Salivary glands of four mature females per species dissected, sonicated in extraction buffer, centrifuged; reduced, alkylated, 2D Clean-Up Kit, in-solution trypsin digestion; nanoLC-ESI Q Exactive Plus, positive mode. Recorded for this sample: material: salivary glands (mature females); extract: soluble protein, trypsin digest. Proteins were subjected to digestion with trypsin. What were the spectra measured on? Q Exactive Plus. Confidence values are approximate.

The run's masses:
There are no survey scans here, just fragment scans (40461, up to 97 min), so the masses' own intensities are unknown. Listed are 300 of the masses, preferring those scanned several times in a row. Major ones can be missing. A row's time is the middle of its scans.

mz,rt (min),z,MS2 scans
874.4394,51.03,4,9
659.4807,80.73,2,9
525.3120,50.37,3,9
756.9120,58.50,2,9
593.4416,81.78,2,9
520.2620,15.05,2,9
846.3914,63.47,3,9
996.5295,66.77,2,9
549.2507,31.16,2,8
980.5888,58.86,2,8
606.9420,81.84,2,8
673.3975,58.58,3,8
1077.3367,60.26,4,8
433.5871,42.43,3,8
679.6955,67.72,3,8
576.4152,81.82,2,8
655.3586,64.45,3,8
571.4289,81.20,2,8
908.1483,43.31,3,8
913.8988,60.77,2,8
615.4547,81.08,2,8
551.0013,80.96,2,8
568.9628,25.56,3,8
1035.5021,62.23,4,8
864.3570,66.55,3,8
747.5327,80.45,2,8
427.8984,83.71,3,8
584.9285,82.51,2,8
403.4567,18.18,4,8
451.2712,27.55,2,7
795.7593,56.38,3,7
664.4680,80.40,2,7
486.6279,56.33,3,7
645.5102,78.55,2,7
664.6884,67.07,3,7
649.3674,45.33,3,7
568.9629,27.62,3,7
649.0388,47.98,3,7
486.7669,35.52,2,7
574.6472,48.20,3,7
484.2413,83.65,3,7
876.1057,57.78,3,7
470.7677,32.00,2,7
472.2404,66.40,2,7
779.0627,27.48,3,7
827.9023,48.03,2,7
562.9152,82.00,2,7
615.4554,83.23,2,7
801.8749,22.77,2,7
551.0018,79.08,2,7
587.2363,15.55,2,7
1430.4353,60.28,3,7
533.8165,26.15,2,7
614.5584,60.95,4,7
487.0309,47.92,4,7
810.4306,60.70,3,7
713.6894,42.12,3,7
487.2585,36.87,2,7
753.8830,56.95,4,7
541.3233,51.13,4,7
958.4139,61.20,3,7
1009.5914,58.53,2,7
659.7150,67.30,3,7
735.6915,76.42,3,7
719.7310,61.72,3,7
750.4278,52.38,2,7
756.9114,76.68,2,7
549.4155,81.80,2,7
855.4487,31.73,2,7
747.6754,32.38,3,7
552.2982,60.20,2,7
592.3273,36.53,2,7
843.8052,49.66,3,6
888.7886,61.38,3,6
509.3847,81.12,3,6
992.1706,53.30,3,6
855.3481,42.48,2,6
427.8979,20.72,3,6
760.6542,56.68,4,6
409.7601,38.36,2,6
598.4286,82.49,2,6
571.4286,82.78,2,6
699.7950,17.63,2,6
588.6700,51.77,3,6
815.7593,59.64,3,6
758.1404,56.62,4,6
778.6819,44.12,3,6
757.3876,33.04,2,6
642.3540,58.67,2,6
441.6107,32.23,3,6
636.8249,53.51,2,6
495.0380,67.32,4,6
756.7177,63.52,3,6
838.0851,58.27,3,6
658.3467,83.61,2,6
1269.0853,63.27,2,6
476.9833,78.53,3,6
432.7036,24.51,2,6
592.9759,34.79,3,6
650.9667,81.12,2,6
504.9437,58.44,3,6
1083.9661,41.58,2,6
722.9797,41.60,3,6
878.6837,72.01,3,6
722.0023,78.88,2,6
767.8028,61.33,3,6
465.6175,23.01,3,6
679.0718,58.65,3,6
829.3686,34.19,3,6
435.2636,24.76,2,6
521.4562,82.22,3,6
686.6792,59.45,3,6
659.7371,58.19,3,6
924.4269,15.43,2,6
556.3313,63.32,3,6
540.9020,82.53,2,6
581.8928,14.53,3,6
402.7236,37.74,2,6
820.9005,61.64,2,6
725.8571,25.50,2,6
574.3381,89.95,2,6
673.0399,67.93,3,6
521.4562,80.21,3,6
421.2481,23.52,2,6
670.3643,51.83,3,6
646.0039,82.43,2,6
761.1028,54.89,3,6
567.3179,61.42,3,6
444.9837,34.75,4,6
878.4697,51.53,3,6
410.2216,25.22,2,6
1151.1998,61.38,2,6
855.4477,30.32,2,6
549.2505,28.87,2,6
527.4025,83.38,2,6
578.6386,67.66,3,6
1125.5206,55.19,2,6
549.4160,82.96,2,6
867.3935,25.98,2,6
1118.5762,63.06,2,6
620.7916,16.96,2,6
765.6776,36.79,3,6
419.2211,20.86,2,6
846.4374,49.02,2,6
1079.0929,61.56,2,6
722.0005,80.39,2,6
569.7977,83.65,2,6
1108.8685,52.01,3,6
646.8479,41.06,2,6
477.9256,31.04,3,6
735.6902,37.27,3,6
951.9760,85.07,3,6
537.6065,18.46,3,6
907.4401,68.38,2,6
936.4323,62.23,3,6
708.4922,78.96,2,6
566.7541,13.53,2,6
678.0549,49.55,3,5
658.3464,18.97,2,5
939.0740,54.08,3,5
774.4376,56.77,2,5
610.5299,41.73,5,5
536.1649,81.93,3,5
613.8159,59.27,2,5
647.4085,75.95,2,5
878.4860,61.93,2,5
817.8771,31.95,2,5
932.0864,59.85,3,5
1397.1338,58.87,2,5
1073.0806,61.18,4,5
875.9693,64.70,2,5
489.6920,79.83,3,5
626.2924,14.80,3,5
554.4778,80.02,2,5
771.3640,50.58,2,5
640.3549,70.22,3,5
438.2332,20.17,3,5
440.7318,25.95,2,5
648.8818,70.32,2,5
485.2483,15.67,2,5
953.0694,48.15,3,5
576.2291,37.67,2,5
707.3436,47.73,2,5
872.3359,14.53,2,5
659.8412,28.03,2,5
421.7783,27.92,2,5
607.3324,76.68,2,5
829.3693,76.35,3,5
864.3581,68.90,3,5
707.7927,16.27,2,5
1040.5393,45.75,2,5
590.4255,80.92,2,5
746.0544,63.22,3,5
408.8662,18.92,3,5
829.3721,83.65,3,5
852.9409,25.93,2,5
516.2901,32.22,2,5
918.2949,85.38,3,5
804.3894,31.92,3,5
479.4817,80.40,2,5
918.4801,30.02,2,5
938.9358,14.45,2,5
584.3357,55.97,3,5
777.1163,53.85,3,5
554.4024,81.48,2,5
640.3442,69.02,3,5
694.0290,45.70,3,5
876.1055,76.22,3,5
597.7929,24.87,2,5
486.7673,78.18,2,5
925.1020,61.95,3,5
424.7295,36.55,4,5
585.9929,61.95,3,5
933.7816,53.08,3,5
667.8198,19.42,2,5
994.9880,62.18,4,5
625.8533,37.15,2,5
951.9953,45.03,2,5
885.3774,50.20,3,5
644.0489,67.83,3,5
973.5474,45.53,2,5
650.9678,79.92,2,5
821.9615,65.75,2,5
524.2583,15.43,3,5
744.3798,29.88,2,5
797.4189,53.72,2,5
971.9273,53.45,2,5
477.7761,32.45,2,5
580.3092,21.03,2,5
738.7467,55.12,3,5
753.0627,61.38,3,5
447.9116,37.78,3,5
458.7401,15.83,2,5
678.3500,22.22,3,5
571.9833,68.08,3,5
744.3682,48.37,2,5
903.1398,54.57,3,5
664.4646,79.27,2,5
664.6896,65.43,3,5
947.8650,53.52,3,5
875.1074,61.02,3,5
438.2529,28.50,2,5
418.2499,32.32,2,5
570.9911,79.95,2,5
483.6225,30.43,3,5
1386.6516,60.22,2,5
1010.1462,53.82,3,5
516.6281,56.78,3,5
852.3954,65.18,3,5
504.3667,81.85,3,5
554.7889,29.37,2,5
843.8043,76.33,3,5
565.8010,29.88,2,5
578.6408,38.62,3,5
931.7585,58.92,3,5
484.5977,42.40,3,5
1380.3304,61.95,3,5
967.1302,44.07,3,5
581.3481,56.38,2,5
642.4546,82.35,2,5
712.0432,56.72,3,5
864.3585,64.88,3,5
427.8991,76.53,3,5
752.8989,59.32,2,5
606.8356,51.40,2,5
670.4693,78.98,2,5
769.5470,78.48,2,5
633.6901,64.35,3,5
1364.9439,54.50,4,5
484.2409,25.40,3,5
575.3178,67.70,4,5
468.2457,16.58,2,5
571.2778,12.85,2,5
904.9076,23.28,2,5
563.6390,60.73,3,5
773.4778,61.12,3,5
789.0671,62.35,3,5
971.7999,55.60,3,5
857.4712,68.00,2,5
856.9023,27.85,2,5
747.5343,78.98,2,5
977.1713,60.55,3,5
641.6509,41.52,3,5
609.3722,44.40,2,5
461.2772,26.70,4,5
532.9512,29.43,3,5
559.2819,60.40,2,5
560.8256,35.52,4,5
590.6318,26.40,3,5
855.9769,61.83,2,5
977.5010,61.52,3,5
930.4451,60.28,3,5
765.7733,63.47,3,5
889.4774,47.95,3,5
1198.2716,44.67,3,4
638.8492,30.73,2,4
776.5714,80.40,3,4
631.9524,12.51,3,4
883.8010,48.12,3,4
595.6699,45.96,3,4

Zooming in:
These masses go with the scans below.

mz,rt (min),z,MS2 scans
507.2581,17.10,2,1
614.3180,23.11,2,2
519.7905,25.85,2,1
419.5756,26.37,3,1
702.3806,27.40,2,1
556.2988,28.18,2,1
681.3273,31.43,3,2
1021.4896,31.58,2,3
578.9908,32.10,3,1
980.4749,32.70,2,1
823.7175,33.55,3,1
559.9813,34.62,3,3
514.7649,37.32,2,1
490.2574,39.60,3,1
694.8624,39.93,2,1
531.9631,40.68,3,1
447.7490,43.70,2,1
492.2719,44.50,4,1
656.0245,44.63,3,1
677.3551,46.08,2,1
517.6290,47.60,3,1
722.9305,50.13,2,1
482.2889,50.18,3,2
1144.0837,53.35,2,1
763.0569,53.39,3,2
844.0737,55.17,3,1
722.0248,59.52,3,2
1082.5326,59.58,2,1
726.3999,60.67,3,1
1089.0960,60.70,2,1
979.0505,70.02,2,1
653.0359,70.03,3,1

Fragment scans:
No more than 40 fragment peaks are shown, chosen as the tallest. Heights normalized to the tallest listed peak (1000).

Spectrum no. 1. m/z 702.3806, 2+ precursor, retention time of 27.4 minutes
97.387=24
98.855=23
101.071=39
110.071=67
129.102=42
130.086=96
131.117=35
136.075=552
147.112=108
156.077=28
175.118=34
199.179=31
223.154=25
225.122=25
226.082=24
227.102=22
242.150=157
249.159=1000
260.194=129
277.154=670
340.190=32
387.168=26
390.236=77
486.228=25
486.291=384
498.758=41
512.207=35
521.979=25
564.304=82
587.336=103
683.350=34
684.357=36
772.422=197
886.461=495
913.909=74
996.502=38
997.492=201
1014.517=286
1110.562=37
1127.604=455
Ion assignments: 101.07 Q immonium; 129.10 y1-H2O; 130.09 y1-NH3; 136.08 Y immonium; 147.11 y1; 227.10 int PE; 242.15 int IQ; 249.16 a2; 260.19 y2; 277.15 b2; 390.24 b3; 486.29 y4; 498.76 y9-H2O^2+; 564.30 y10^2+; 587.34 y5; 684.36 y6-NH3; 772.42 y7; 886.46 y8; 996.50 y9-H2O; 1014.52 y9; 1127.60 y10
Top hit: YIIQNANTPELK
Conf.: 0.99

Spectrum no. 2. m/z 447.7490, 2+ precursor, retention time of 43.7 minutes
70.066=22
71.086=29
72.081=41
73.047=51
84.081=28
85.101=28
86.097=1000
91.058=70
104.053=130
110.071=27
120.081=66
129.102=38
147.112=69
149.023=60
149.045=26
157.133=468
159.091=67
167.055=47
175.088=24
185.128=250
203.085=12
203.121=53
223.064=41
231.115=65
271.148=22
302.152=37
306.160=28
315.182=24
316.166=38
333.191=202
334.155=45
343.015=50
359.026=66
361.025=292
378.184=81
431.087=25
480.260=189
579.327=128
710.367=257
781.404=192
Ion assignments: 72.08 V immonium; 84.08 K-NH3 immonium; 86.10 L/I immonium; 104.05 M immonium; 120.08 F immonium; 129.10 y1-H2O; 147.11 y1; 157.13 a2; 159.09 W immonium; 175.09 int AM-CO; 185.13 b2; 203.09 int AM; 203.12 int MV-CO; 231.12 int MV; 302.15 int AMV; 306.16 int FW-CO; 315.18 y2-H2O; 316.17 b3; 333.19 y2; 334.16 int FW; 378.18 int MVF; 480.26 y3; 579.33 y4; 710.37 y5; 781.40 y6
Top hit: LAMVFWK
Conf.: 0.99

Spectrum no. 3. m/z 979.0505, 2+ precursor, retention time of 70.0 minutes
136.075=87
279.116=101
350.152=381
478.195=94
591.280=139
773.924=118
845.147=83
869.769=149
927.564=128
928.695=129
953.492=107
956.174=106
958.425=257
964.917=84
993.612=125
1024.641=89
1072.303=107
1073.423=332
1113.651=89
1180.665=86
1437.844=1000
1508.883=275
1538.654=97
Ion assignments: 279.12 b2; 350.15 b3; 927.56 y9; 1113.65 y11; 1437.84 y14; 1508.88 y15
Top hit: MFAVAPNLSVLLGEVIGAR
Conf.: 0.90

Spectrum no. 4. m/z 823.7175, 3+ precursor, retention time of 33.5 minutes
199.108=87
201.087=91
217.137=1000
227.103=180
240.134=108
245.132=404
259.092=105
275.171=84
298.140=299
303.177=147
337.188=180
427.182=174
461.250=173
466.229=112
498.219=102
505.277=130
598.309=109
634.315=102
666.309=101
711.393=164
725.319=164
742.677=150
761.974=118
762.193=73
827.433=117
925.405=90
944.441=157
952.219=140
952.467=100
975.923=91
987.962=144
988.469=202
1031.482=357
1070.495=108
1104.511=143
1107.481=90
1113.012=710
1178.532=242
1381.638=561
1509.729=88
Ion assignments: 217.14 a2; 245.13 b2; 275.17 y3; 427.18 int PDVD; 461.25 y4; 598.31 y5; 711.39 y6; 944.44 y16^2+; 987.96 y17^2+; 988.47 y17^2+ isotope; 1031.48 y18^2+; 1070.50 y9; 1113.01 y19^2+; 1178.53 y20^2+; 1381.64 y12; 1509.73 y13
Top hit: IMYSSSQYKPDVDEDLHWAGK
Conf.: 0.99

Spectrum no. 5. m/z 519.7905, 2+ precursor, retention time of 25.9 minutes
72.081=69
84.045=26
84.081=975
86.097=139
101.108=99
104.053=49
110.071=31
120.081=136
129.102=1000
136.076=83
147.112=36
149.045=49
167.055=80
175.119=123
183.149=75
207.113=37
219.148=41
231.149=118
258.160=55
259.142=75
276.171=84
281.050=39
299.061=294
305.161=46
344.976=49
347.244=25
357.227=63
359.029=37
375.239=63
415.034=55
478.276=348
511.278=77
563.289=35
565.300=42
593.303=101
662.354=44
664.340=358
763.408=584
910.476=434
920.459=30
Ion assignments: 72.08 V immonium; 84.08 K-NH3 immonium; 101.11 a1; 120.08 F immonium; 175.12 y1; 258.16 b2-H2O; 259.14 b2-NH3; 276.17 b2; 305.16 y2-NH3; 347.24 a3; 357.23 b3-H2O; 375.24 b3; 478.28 y4; 511.28 prec-NH3^2+; 593.30 y5; 664.34 y6; 763.41 y7; 910.48 y8
Top hit: KFVADGVFR
Conf.: 0.99

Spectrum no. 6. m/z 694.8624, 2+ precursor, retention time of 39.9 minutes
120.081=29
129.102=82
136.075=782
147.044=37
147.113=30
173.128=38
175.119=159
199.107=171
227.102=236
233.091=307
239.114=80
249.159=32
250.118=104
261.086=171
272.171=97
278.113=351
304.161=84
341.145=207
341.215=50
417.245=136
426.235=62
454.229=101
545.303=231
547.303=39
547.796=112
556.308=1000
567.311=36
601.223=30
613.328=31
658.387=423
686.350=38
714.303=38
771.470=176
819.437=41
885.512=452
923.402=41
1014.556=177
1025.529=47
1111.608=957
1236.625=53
Ion assignments: 136.08 Y immonium; 175.12 y1; 199.11 int PE-CO; 227.10 int PE; 250.12 a2; 261.09 b2-NH3; 278.11 b2; 304.16 y2; 341.15 int NPE; 341.22 int NLL; 417.25 y3; 454.23 int PENL; 545.30 y4; 547.30 y9-H2O^2+; 547.80 y9-NH3^2+; 556.31 y9^2+; 567.31 int PENLL; 601.22 b5-NH3; 613.33 y10^2+; 658.39 y5; 686.35 prec-NH3^2+; 714.30 b6-NH3; 771.47 y6; 885.51 y7; 1014.56 y8; 1111.61 y9
Top hit: YNPENLLQLER
Conf.: 0.99

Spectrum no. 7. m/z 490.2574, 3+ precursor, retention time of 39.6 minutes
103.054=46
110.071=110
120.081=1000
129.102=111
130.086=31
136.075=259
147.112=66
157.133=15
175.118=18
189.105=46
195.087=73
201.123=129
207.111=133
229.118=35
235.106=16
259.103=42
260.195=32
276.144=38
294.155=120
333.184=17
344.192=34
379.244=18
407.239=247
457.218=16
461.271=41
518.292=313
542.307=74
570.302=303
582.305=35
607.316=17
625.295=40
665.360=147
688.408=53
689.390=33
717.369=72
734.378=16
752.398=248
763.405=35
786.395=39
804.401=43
Ion assignments: 110.07 H immonium; 120.08 F immonium; 129.10 y1-H2O; 130.09 y1-NH3; 136.08 Y immonium; 147.11 y1; 195.09 b2; 207.11 int FS-CO; 235.11 int FS; 259.10 int GSN; 260.20 y2; 276.14 b3-H2O; 294.16 b3; 333.18 y6^2+; 379.24 a4; 407.24 b4; 461.27 y4; 518.29 y5; 542.31 a5; 570.30 b5; 665.36 y6; 717.37 b6; 734.38 y7-H2O; 752.40 y7; 786.40 b7-H2O; 804.40 b7
Top hit: HGVIYFSFGSNLK
Conf.: 0.99

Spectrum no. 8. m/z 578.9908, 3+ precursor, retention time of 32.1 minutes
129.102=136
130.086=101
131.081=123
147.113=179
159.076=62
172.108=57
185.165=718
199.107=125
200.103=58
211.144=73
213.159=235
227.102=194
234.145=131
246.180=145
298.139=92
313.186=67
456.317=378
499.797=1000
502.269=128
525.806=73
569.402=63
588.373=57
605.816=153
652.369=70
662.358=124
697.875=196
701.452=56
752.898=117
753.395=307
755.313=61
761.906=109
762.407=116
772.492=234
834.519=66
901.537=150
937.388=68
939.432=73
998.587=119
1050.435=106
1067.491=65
Ion assignments: 129.10 y1-H2O; 130.09 y1-NH3; 147.11 y1; 172.11 int QA-CO; 185.17 a2; 200.10 int QA; 211.14 int IP; 213.16 b2; 246.18 y2; 313.19 int QAL; 456.32 y4; 525.81 y9^2+; 569.40 y5; 605.82 y10^2+; 662.36 y11^2+; 697.88 y12^2+; 752.90 y13-H2O^2+; 753.40 y13-NH3^2+; 761.91 y13^2+; 762.41 y13^2+ isotope; 834.52 y7
Top hit: LVQALC[Carbamidomethyl]SEHQIPLVK
Conf.: 0.99

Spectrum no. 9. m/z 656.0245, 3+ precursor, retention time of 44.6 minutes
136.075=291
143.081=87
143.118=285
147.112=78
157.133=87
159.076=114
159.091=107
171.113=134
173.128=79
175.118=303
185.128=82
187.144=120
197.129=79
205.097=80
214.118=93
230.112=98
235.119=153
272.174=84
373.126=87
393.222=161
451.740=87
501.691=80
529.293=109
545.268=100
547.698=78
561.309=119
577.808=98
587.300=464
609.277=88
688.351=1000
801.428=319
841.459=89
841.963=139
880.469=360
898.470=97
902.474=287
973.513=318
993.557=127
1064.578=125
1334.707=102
Ion assignments: 143.12 a2; 157.13 int IA-CO; 159.08 int TG; 171.11 b2; 175.12 y1; 185.13 int IA; 214.12 int VN; 235.12 int PH; 393.22 y3; 451.74 y8^2+; 561.31 y15^3+; 587.30 y5; 688.35 y6; 801.43 y7; 841.46 y15^2+; 841.96 y15^2+ isotope; 880.47 b8; 898.47 y16^2+; 902.47 y8; 973.51 y9; 993.56 b9; 1064.58 b10; 1334.71 y12
Top hit: AVNPHLFTIATLTGHAFR
Conf.: 0.99

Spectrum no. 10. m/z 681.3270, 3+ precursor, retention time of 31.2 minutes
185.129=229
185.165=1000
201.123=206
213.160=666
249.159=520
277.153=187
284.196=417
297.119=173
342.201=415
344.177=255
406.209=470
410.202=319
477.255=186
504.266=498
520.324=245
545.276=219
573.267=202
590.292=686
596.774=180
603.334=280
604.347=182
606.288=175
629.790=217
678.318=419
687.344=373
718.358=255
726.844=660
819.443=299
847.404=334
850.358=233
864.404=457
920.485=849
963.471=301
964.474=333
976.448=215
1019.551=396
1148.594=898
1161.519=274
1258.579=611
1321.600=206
Ion assignments: 249.16 a2; 277.15 b2; 406.21 int PPPGG; 504.27 y4; 573.27 b6-NH3; 590.29 b6; 603.33 y5; 629.79 y12^2+; 678.32 y13^2+; 687.34 b7; 718.36 y6; 726.84 y14^2+; 847.40 y7; 976.45 y8; 1161.52 y11; 1258.58 y12
Top hit: LYQGGAPPPGGAEEDVKDEL
Conf.: 0.99

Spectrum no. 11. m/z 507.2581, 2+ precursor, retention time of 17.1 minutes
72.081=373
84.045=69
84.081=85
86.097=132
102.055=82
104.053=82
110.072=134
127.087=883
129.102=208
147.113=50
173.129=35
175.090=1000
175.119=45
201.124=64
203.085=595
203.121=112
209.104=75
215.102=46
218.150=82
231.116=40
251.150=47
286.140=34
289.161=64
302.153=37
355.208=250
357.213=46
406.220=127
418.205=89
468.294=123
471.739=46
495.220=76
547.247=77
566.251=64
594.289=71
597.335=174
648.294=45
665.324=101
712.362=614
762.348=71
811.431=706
Ion assignments: 72.08 V immonium; 84.05 E-H2O immonium; 84.08 K-NH3 immonium; 86.10 L/I immonium; 102.06 E immonium; 104.05 M immonium; 110.07 H immonium; 129.10 y1-H2O; 147.11 y1; 175.09 a2; 201.12 y2-NH3; 203.09 b2; 203.12 int MV-CO; 209.10 int HA; 215.10 int VD; 218.15 y2; 231.12 int MV; 251.15 int IH; 302.15 b3; 355.21 y3; 406.22 y7^2+; 468.29 y4; 471.74 y8^2+; 495.22 int DEIH; 597.34 y5; 712.36 y6; 811.43 y7
Top hit: AMVDEIHAK
Conf.: 0.99

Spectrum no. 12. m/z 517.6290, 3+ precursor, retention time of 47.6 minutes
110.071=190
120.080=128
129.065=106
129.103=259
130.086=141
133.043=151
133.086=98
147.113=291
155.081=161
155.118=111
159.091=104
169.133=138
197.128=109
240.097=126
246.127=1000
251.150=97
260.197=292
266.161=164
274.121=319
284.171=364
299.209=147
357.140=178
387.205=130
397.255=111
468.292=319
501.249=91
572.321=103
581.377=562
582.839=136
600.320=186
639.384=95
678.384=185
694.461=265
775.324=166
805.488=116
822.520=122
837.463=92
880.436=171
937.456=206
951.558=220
Ion assignments: 110.07 H immonium; 129.10 y1-H2O; 130.09 y1-NH3; 133.04 a1; 147.11 y1; 246.13 a2; 251.15 int LH; 266.16 y2-H2O; 274.12 b2; 284.17 y2; 387.21 b3; 397.26 y3; 468.29 y4; 501.25 b5; 572.32 a6; 581.38 y5; 582.84 y11^2+; 600.32 b6; 639.38 y12^2+; 694.46 y6; 805.49 y7-NH3; 822.52 y7; 951.56 y8
Top hit: C[Carbamidomethyl]LLGGVEQIIALHK
Conf.: 0.99

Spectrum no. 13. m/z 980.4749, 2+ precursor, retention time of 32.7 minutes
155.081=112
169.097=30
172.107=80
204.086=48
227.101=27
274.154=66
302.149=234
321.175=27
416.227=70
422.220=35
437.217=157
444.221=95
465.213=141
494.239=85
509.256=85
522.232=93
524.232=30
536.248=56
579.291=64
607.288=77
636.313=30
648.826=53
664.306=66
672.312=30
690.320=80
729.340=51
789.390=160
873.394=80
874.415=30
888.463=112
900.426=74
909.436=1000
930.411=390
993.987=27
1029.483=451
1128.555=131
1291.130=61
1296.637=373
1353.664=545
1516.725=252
Ion assignments: none made
Top hit: no peptide assigned

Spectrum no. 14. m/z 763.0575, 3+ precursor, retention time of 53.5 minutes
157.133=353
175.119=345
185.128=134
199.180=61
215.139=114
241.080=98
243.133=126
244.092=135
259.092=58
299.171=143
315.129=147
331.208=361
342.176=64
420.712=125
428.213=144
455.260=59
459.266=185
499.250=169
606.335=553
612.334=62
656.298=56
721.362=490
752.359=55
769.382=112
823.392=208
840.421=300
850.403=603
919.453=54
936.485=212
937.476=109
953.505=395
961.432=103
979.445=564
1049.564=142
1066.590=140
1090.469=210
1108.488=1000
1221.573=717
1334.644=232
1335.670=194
Ion assignments: 157.13 a2; 175.12 y1; 185.13 b2; 215.14 int IE-CO; 241.08 int EE-H2O; 243.13 int IE; 244.09 int NE; 259.09 int EE; 299.17 b3; 315.13 int NEA; 331.21 y3; 342.18 int LNN; 428.21 b4; 455.26 int LNNL; 459.27 y4; 499.25 b5; 606.34 y5; 612.33 b6; 721.36 y6; 823.39 b8-NH3; 840.42 b8; 850.40 y7; 936.49 b9-NH3; 953.51 b9; 961.43 y8-H2O; 979.45 y8; 1049.56 b10-NH3; 1066.59 b10; 1090.47 y9-H2O; 1108.49 y9; 1221.57 y10
Top hit: AINEALNNLLIEEEDFQGVR
Conf.: 0.99

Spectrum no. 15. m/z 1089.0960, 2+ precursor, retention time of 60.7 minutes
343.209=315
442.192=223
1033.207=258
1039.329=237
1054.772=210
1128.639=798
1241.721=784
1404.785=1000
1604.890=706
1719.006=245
Ion assignments: 343.21 y3; 442.19 b5-H2O; 1128.64 y11; 1241.72 y12; 1404.79 y13; 1604.89 y15
Top hit: TGDSVISLYLNSVTIASLPAR
Conf.: 0.90

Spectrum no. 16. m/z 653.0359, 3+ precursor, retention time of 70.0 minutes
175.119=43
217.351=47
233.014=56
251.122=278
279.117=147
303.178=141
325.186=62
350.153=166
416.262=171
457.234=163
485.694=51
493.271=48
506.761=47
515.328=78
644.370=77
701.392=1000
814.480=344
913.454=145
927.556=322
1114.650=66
The same neutral mass as scan 3, at another charge and at about the same time. Recurring here: that scan's b2, b3 and y9.
Ion assignments: 175.12 y1; 251.12 a2; 279.12 b2; 303.18 y3; 325.19 int PNL; 350.15 b3; 416.26 y4; 515.33 y5; 644.37 y6; 701.39 y7; 814.48 y8; 913.45 b9-H2O; 927.56 y9
Top hit: MFAVAPNLSVLLGEVIGAR
Conf.: 0.99

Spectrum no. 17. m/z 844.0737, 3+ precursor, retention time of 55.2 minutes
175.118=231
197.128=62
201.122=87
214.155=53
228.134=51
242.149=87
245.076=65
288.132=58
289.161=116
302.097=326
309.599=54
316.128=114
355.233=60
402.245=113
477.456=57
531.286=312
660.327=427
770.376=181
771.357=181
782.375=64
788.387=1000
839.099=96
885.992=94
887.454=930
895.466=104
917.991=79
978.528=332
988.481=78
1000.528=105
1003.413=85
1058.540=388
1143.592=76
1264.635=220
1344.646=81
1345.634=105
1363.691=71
Ion assignments: 175.12 y1; 201.12 int SI; 228.13 int NL; 288.13 a2; 289.16 y2; 302.10 int ADD; 316.13 b2; 402.25 y3; 531.29 y4; 660.33 y5; 770.38 y6-H2O; 771.36 y6-NH3; 788.39 y6; 887.45 y7; 1344.65 y11
Top hit: WESIATELANADDNLVQEELNR
Conf.: 0.90

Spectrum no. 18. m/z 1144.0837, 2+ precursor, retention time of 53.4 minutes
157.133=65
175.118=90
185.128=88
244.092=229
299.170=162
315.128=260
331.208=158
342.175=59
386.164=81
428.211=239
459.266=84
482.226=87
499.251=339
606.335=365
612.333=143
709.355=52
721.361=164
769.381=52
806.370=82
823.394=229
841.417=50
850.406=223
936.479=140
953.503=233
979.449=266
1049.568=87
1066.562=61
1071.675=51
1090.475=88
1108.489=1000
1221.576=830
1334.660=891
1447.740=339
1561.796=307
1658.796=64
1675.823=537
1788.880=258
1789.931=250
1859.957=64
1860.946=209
The same neutral mass as scan 14, in a different charge state and at about the same time. Shared peaks include scan 14's y3, y4, y5, y6, y7, y8, y9 and y10.
Ion assignments: 157.13 a2; 175.12 y1; 185.13 b2; 244.09 int NE; 299.17 b3; 315.13 int NEA; 331.21 y3; 342.18 int LNN; 428.21 b4; 459.27 y4; 482.23 b5-NH3; 499.25 b5; 606.34 y5; 612.33 b6; 709.36 b7-NH3; 721.36 y6; 823.39 b8-NH3; 850.41 y7; 936.48 b9-NH3; 953.50 b9; 979.45 y8; 1049.57 b10-NH3; 1090.48 y9-H2O; 1108.49 y9; 1221.58 y10; 1334.66 y11; 1447.74 y12; 1561.80 y13; 1658.80 y14-NH3; 1675.82 y14; 1859.96 y16
Top hit: AINEALNNLLIEEEDFQGVR
Conf.: 0.99

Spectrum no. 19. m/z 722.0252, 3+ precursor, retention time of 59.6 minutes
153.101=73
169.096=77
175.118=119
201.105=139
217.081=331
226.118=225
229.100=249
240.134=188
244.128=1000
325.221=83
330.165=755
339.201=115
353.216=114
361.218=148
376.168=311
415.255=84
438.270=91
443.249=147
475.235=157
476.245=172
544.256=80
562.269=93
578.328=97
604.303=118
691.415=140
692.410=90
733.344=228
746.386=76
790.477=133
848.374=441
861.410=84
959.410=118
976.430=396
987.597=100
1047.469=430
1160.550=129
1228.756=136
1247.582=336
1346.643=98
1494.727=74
Ion assignments: 175.12 y1; 201.11 int PM-CO; 217.08 b2; 229.10 int PM; 330.17 b3; 361.22 y3; 376.17 int PMF; 415.26 a4; 443.25 b4; 475.24 int PMFV; 476.25 y4; 562.27 int PMFVS; 604.30 y5; 733.34 y6; 848.37 y7; 861.41 y15^2+; 959.41 y8-NH3; 976.43 y8; 1047.47 y9; 1160.55 y10; 1247.58 y11; 1346.64 y12
Top hit: TDLIPMFVSLAQDEQDSVR
Conf.: 0.99

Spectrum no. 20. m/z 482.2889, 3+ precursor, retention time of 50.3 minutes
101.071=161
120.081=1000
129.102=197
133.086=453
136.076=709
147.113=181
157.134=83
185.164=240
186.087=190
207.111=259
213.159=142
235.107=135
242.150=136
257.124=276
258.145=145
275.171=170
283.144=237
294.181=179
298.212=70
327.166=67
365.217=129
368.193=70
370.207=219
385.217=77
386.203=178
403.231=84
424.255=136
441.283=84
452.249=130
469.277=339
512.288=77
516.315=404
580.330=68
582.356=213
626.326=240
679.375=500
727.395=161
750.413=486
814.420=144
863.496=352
Ion assignments: 101.07 Q immonium; 129.10 y1-H2O; 136.08 Y immonium; 147.11 y1; 185.16 a2; 186.09 int GQ; 207.11 int AY-CO; 213.16 b2; 235.11 int AY; 242.15 int LQ; 257.12 int QQ; 258.15 y2-NH3; 275.17 y2; 298.21 int AII; 370.21 int LQQ; 385.22 y3-H2O; 386.20 y3-NH3; 403.23 y3; 441.28 a5; 452.25 b5-NH3; 469.28 b5; 516.32 y4; 582.36 b6; 679.38 y5; 750.41 y6; 863.50 y7
Top hit: LVGQAIIAYLQQK
Conf.: 0.99

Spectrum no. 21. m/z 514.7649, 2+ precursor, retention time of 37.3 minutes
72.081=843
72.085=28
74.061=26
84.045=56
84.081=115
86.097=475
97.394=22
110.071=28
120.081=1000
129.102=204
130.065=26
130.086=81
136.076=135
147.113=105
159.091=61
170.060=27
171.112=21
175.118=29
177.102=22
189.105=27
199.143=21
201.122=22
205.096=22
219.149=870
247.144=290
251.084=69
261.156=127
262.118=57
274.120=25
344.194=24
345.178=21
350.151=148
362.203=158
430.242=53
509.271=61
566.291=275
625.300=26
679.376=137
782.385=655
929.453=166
Ion assignments: 72.08 V immonium; 74.06 T immonium; 84.08 K-NH3 immonium; 86.10 L/I immonium; 120.08 F immonium; 129.10 y1-H2O; 130.09 y1-NH3; 147.11 y1; 171.11 int IG; 177.10 int GF-CO; 205.10 int GF; 219.15 a2; 247.14 b2; 251.08 int FC; 261.16 y2; 274.12 int CIG; 344.19 y3-H2O; 345.18 y3-NH3; 350.15 b3; 362.20 y3; 509.27 y4; 566.29 y5; 679.38 y6; 782.39 y7; 929.45 y8
Top hit: VFCIGFTNK
Conf.: 0.99

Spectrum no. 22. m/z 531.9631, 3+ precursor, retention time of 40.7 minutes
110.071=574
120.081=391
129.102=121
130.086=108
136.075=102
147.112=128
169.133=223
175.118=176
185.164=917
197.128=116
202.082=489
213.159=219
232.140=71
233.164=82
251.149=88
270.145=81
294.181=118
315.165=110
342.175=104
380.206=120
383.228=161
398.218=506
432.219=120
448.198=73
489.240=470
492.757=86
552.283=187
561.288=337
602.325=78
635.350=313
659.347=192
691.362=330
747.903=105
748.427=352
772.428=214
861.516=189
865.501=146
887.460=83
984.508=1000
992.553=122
Ion assignments: 110.07 H immonium; 120.08 F immonium; 175.12 y1; 185.16 a2; 213.16 b2; 251.15 int LH; 398.22 int FLH; 432.22 y4; 489.24 y5; 492.76 y10^2+; 552.28 y11-H2O^2+; 561.29 y11^2+; 602.33 y6; 659.35 y7; 691.36 y13^2+; 747.90 y14^2+; 772.43 y8; 887.46 y9; 984.51 y10; 992.55 b9
Top hit: VLFLHPDLGIGGAER
Conf.: 0.99

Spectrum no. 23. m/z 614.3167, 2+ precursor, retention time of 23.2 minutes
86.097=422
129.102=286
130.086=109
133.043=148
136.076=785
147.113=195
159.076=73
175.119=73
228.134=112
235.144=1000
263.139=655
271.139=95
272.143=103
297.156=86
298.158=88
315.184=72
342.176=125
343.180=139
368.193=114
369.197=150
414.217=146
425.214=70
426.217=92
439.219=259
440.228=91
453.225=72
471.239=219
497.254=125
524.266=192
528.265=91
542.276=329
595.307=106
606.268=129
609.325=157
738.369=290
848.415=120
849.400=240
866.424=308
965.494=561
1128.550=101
Ion assignments: 86.10 L/I immonium; 129.10 y1-H2O; 130.09 y1-NH3; 136.08 Y immonium; 147.11 y1; 228.13 int VQ; 235.14 a2; 263.14 b2; 439.22 y3; 609.33 y5; 738.37 y6; 848.42 y7-H2O; 849.40 y7-NH3; 866.42 y7; 965.49 y8; 1128.55 y9
Top hit: VYVQEGIYEK
Conf.: 0.99

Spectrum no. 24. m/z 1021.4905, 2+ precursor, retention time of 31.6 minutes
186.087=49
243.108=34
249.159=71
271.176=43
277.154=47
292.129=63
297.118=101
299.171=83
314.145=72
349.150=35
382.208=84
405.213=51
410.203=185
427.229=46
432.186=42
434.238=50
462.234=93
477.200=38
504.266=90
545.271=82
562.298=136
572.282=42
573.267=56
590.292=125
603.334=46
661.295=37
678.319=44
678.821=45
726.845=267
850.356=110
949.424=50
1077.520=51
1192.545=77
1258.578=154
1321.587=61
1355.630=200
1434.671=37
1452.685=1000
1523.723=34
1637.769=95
The same neutral mass as scan 10, in a different charge state and at about the same time. The peaks in common include scan 10's b2, b6, y4, y5, y12, y13^2+ and y14^2+.
Ion assignments: 186.09 int QG; 243.11 int QGG; 249.16 a2; 277.15 b2; 292.13 int YQ; 314.15 int QGGA; 349.15 int YQG; 405.21 b3; 434.24 a4; 462.23 b4; 504.27 y4; 562.30 a6; 572.28 b6-H2O; 573.27 b6-NH3; 590.29 b6; 603.33 y5; 678.32 y13^2+; 678.82 y13^2+ isotope; 726.85 y14^2+; 1258.58 y12; 1355.63 y13; 1434.67 y14-H2O; 1452.69 y14; 1523.72 y15; 1637.77 y17
Top hit: LYQGGAPPPGGAEEDVKDEL
Conf.: 0.90

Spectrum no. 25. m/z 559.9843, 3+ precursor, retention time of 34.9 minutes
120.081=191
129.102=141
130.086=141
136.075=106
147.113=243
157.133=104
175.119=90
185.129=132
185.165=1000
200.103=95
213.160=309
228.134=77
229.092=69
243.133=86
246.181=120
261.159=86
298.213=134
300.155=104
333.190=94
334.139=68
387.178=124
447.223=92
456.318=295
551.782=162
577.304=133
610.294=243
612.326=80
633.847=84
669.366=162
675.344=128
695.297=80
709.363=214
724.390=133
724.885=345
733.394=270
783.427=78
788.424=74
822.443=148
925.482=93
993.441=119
Compared with scan 8, this peptide measures about 57.02 Da lighter. The peaks in common include scan 8's b2, y1, y2 and y4. Shifted by that mass, divided by the ion's charge: that scan's y10^2+ to 577.30, y11^2+ to 633.85, y12^2+ to 669.37, y13^2+ to 733.39.
Ion assignments: 129.10 y1-H2O; 130.09 y1-NH3; 147.11 y1; 157.13 int AL-CO; 185.13 int AL; 185.17 a2; 200.10 int QA; 213.16 b2; 228.13 int VQ; 246.18 y2; 456.32 y4; 577.30 y10^2+; 633.85 y11^2+; 669.37 y12^2+; 724.39 y13-H2O^2+; 724.89 y13-NH3^2+; 733.39 y13^2+
Top hit: LVQALCSEHQIPLVK
Conf.: 0.99

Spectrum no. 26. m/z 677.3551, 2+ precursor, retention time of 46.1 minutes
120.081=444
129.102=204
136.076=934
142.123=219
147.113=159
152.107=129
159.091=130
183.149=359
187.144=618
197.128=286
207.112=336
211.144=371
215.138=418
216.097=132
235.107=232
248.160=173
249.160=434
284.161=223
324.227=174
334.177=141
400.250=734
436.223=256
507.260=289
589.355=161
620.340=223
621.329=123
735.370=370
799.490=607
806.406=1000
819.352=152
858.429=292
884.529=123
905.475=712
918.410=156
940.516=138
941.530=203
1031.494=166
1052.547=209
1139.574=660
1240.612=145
Ion assignments: 120.08 F immonium; 129.10 y1-H2O; 147.11 y1; 187.14 a2; 197.13 b2-H2O; 207.11 int SF-CO; 215.14 b2; 235.11 int SF; 248.16 y2; 284.16 b3-H2O; 334.18 int SFV; 436.22 y4; 507.26 y5; 620.34 y6; 735.37 y7; 806.41 y8; 905.48 y9; 1052.55 y10; 1139.57 y11; 1240.61 y12
Top hit: LTSFVADIAGMTK
Conf.: 0.99

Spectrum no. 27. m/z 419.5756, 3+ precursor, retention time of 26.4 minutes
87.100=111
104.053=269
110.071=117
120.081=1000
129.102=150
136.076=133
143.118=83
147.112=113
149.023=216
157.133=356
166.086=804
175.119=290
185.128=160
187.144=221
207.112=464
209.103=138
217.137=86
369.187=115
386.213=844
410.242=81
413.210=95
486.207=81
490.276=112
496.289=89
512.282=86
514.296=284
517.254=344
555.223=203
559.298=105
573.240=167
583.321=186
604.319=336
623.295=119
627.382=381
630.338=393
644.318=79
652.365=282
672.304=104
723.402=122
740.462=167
Ion assignments: 104.05 M immonium; 175.12 y1; 369.19 y3-NH3; 386.21 y3; 496.29 b5-H2O; 514.30 b5; 517.25 y4; 627.38 b6; 630.34 y5; 740.46 b7
Top hit: KGQSLIIMPNR
Conf.: 0.99

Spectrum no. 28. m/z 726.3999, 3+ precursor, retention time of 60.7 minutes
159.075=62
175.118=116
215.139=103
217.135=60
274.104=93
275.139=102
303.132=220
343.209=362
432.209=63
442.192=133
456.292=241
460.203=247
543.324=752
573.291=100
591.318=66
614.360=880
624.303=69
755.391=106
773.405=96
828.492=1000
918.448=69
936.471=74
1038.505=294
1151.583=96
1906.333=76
Ion assignments: 159.08 b2; 175.12 y1; 215.14 int TI; 274.10 b3; 343.21 y3; 432.21 a5; 442.19 b5-H2O; 456.29 y4; 460.20 b5; 543.32 y5; 573.29 b6; 614.36 y6; 755.39 b8-H2O; 773.41 b8; 828.49 y8; 918.45 b9-H2O; 936.47 b9
Top hit: TGDSVISLYLNSVTIASLPAR
Conf.: 0.99

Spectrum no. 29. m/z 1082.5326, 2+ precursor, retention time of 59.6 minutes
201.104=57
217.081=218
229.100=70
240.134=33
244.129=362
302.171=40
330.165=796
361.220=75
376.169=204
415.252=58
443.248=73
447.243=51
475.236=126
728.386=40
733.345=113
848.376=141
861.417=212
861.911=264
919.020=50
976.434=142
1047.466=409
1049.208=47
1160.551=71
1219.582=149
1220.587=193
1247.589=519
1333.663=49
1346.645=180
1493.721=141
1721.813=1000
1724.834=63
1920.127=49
Same neutral mass as scan 19, at another charge and at about the same time. Recurring here: scan 19's y6, y7, y8, y9, y10, y11, y12 and y15^2+.
Ion assignments: 201.10 int PM-CO; 217.08 b2; 229.10 int PM; 302.17 a3; 330.17 b3; 361.22 y3; 376.17 int PMF; 415.25 a4; 443.25 b4; 475.24 int PMFV; 733.35 y6; 848.38 y7; 861.42 y15^2+; 861.91 y15^2+ isotope; 976.43 y8; 1047.47 y9; 1160.55 y10; 1247.59 y11; 1346.65 y12; 1493.72 y13; 1721.81 y15
Top hit: TDLIPMFVSLAQDEQDSVR
Conf.: 0.99

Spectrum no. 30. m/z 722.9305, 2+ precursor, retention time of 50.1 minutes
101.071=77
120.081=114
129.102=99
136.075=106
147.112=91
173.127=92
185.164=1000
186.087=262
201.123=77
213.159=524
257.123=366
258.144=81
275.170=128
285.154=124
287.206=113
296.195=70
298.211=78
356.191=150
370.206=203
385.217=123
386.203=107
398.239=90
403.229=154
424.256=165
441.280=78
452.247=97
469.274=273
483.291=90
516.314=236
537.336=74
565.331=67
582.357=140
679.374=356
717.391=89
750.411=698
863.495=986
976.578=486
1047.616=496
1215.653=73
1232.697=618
The same neutral mass as scan 20, at another charge and at about the same time. Shared peaks include that scan's b6, y1, y2, y3, y4, y5, y6 and y7.
Ion assignments: 101.07 Q immonium; 129.10 y1-H2O; 136.08 Y immonium; 147.11 y1; 185.16 a2; 186.09 int GQ; 213.16 b2; 257.12 int QQ; 258.14 y2-NH3; 275.17 y2; 285.15 int VGQ; 298.21 int AII; 356.19 int VGQA; 370.21 int LQQ; 385.22 y3-H2O; 386.20 y3-NH3; 398.24 b4; 403.23 y3; 441.28 a5; 452.25 b5-NH3; 469.27 b5; 516.31 y4; 565.33 b6-NH3; 582.36 b6; 679.37 y5; 750.41 y6; 863.50 y7; 976.58 y8; 1047.62 y9; 1232.70 y11
Top hit: LVGQAIIAYLQQK
Conf.: 0.99

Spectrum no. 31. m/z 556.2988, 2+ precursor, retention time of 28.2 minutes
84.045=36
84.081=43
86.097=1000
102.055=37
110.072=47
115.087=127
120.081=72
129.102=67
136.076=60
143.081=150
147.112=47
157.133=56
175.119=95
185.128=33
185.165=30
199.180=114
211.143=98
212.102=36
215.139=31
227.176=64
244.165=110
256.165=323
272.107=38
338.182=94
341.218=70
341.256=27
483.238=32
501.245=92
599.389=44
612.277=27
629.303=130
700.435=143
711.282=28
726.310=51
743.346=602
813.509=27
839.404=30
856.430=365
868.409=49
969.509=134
Ion assignments: 84.05 Q-NH3 immonium; 86.10 L/I immonium; 115.09 a2; 136.08 Y immonium; 143.08 b2; 157.13 int AL-CO; 175.12 y1; 185.13 int AL; 199.18 int LL-CO; 227.18 int LL; 256.17 b3; 338.18 y2; 341.22 int LLN; 483.24 y3-H2O; 501.25 y3; 612.28 y4-NH3; 629.30 y4; 743.35 y5; 839.40 y6-NH3; 856.43 y6; 969.51 y7
Top hit: AALLNQYYR
Conf.: 0.99

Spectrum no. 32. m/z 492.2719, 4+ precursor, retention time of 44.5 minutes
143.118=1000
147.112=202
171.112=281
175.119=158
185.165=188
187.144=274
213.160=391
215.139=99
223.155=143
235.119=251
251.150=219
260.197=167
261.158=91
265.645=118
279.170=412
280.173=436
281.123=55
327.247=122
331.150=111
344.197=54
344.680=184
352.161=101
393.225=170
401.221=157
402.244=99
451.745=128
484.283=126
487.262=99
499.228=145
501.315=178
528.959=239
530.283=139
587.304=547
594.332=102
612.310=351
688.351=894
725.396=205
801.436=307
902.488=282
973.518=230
The same neutral mass as scan 9, at another charge and at about the same time. Recurring here: scan 9's y1, y3, y5, y6, y7, y8, y8^2+ and y9.
Ion assignments: 143.12 a2; 171.11 b2; 175.12 y1; 187.14 int TI-CO; 215.14 int TI; 223.16 int HL-CO; 235.12 int PH; 251.15 int HL; 261.16 int LF; 265.65 y4^2+; 344.68 y6^2+; 393.23 y3; 401.22 y7^2+; 451.75 y8^2+; 487.26 y9^2+; 528.96 y14^3+; 530.28 y4; 587.30 y5; 594.33 y11^2+; 688.35 y6; 801.44 y7; 902.49 y8; 973.52 y9
Top hit: AVNPHLFTIATLTGHAFR
Conf.: 0.99

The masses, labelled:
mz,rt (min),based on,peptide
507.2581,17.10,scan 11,AMVDEIHAK
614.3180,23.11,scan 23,VYVQEGIYEK
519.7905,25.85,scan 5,KFVADGVFR
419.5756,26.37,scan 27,KGQSLIIMPNR
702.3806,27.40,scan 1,YIIQNANTPELK
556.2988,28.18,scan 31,AALLNQYYR
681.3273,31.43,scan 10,LYQGGAPPPGGAEEDVKDEL
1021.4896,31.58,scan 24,LYQGGAPPPGGAEEDVKDEL
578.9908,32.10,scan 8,LVQALC[Carbamidomethyl]SEHQIPLVK
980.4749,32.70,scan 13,not assigned
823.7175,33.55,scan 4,IMYSSSQYKPDVDEDLHWAGK
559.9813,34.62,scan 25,LVQALCSEHQIPLVK
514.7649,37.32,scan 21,VFCIGFTNK
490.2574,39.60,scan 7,HGVIYFSFGSNLK
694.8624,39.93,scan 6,YNPENLLQLER
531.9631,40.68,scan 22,VLFLHPDLGIGGAER
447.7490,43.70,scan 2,LAMVFWK
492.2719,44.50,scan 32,AVNPHLFTIATLTGHAFR
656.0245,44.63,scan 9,AVNPHLFTIATLTGHAFR
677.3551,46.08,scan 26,LTSFVADIAGMTK
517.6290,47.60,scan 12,C[Carbamidomethyl]LLGGVEQIIALHK
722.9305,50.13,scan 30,LVGQAIIAYLQQK
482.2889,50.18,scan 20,LVGQAIIAYLQQK
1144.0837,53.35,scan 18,AINEALNNLLIEEEDFQGVR
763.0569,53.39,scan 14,AINEALNNLLIEEEDFQGVR
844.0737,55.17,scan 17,WESIATELANADDNLVQEELNR
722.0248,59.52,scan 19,TDLIPMFVSLAQDEQDSVR
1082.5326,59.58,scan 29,TDLIPMFVSLAQDEQDSVR
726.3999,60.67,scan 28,TGDSVISLYLNSVTIASLPAR
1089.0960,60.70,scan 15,TGDSVISLYLNSVTIASLPAR
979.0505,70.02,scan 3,MFAVAPNLSVLLGEVIGAR
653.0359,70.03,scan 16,MFAVAPNLSVLLGEVIGAR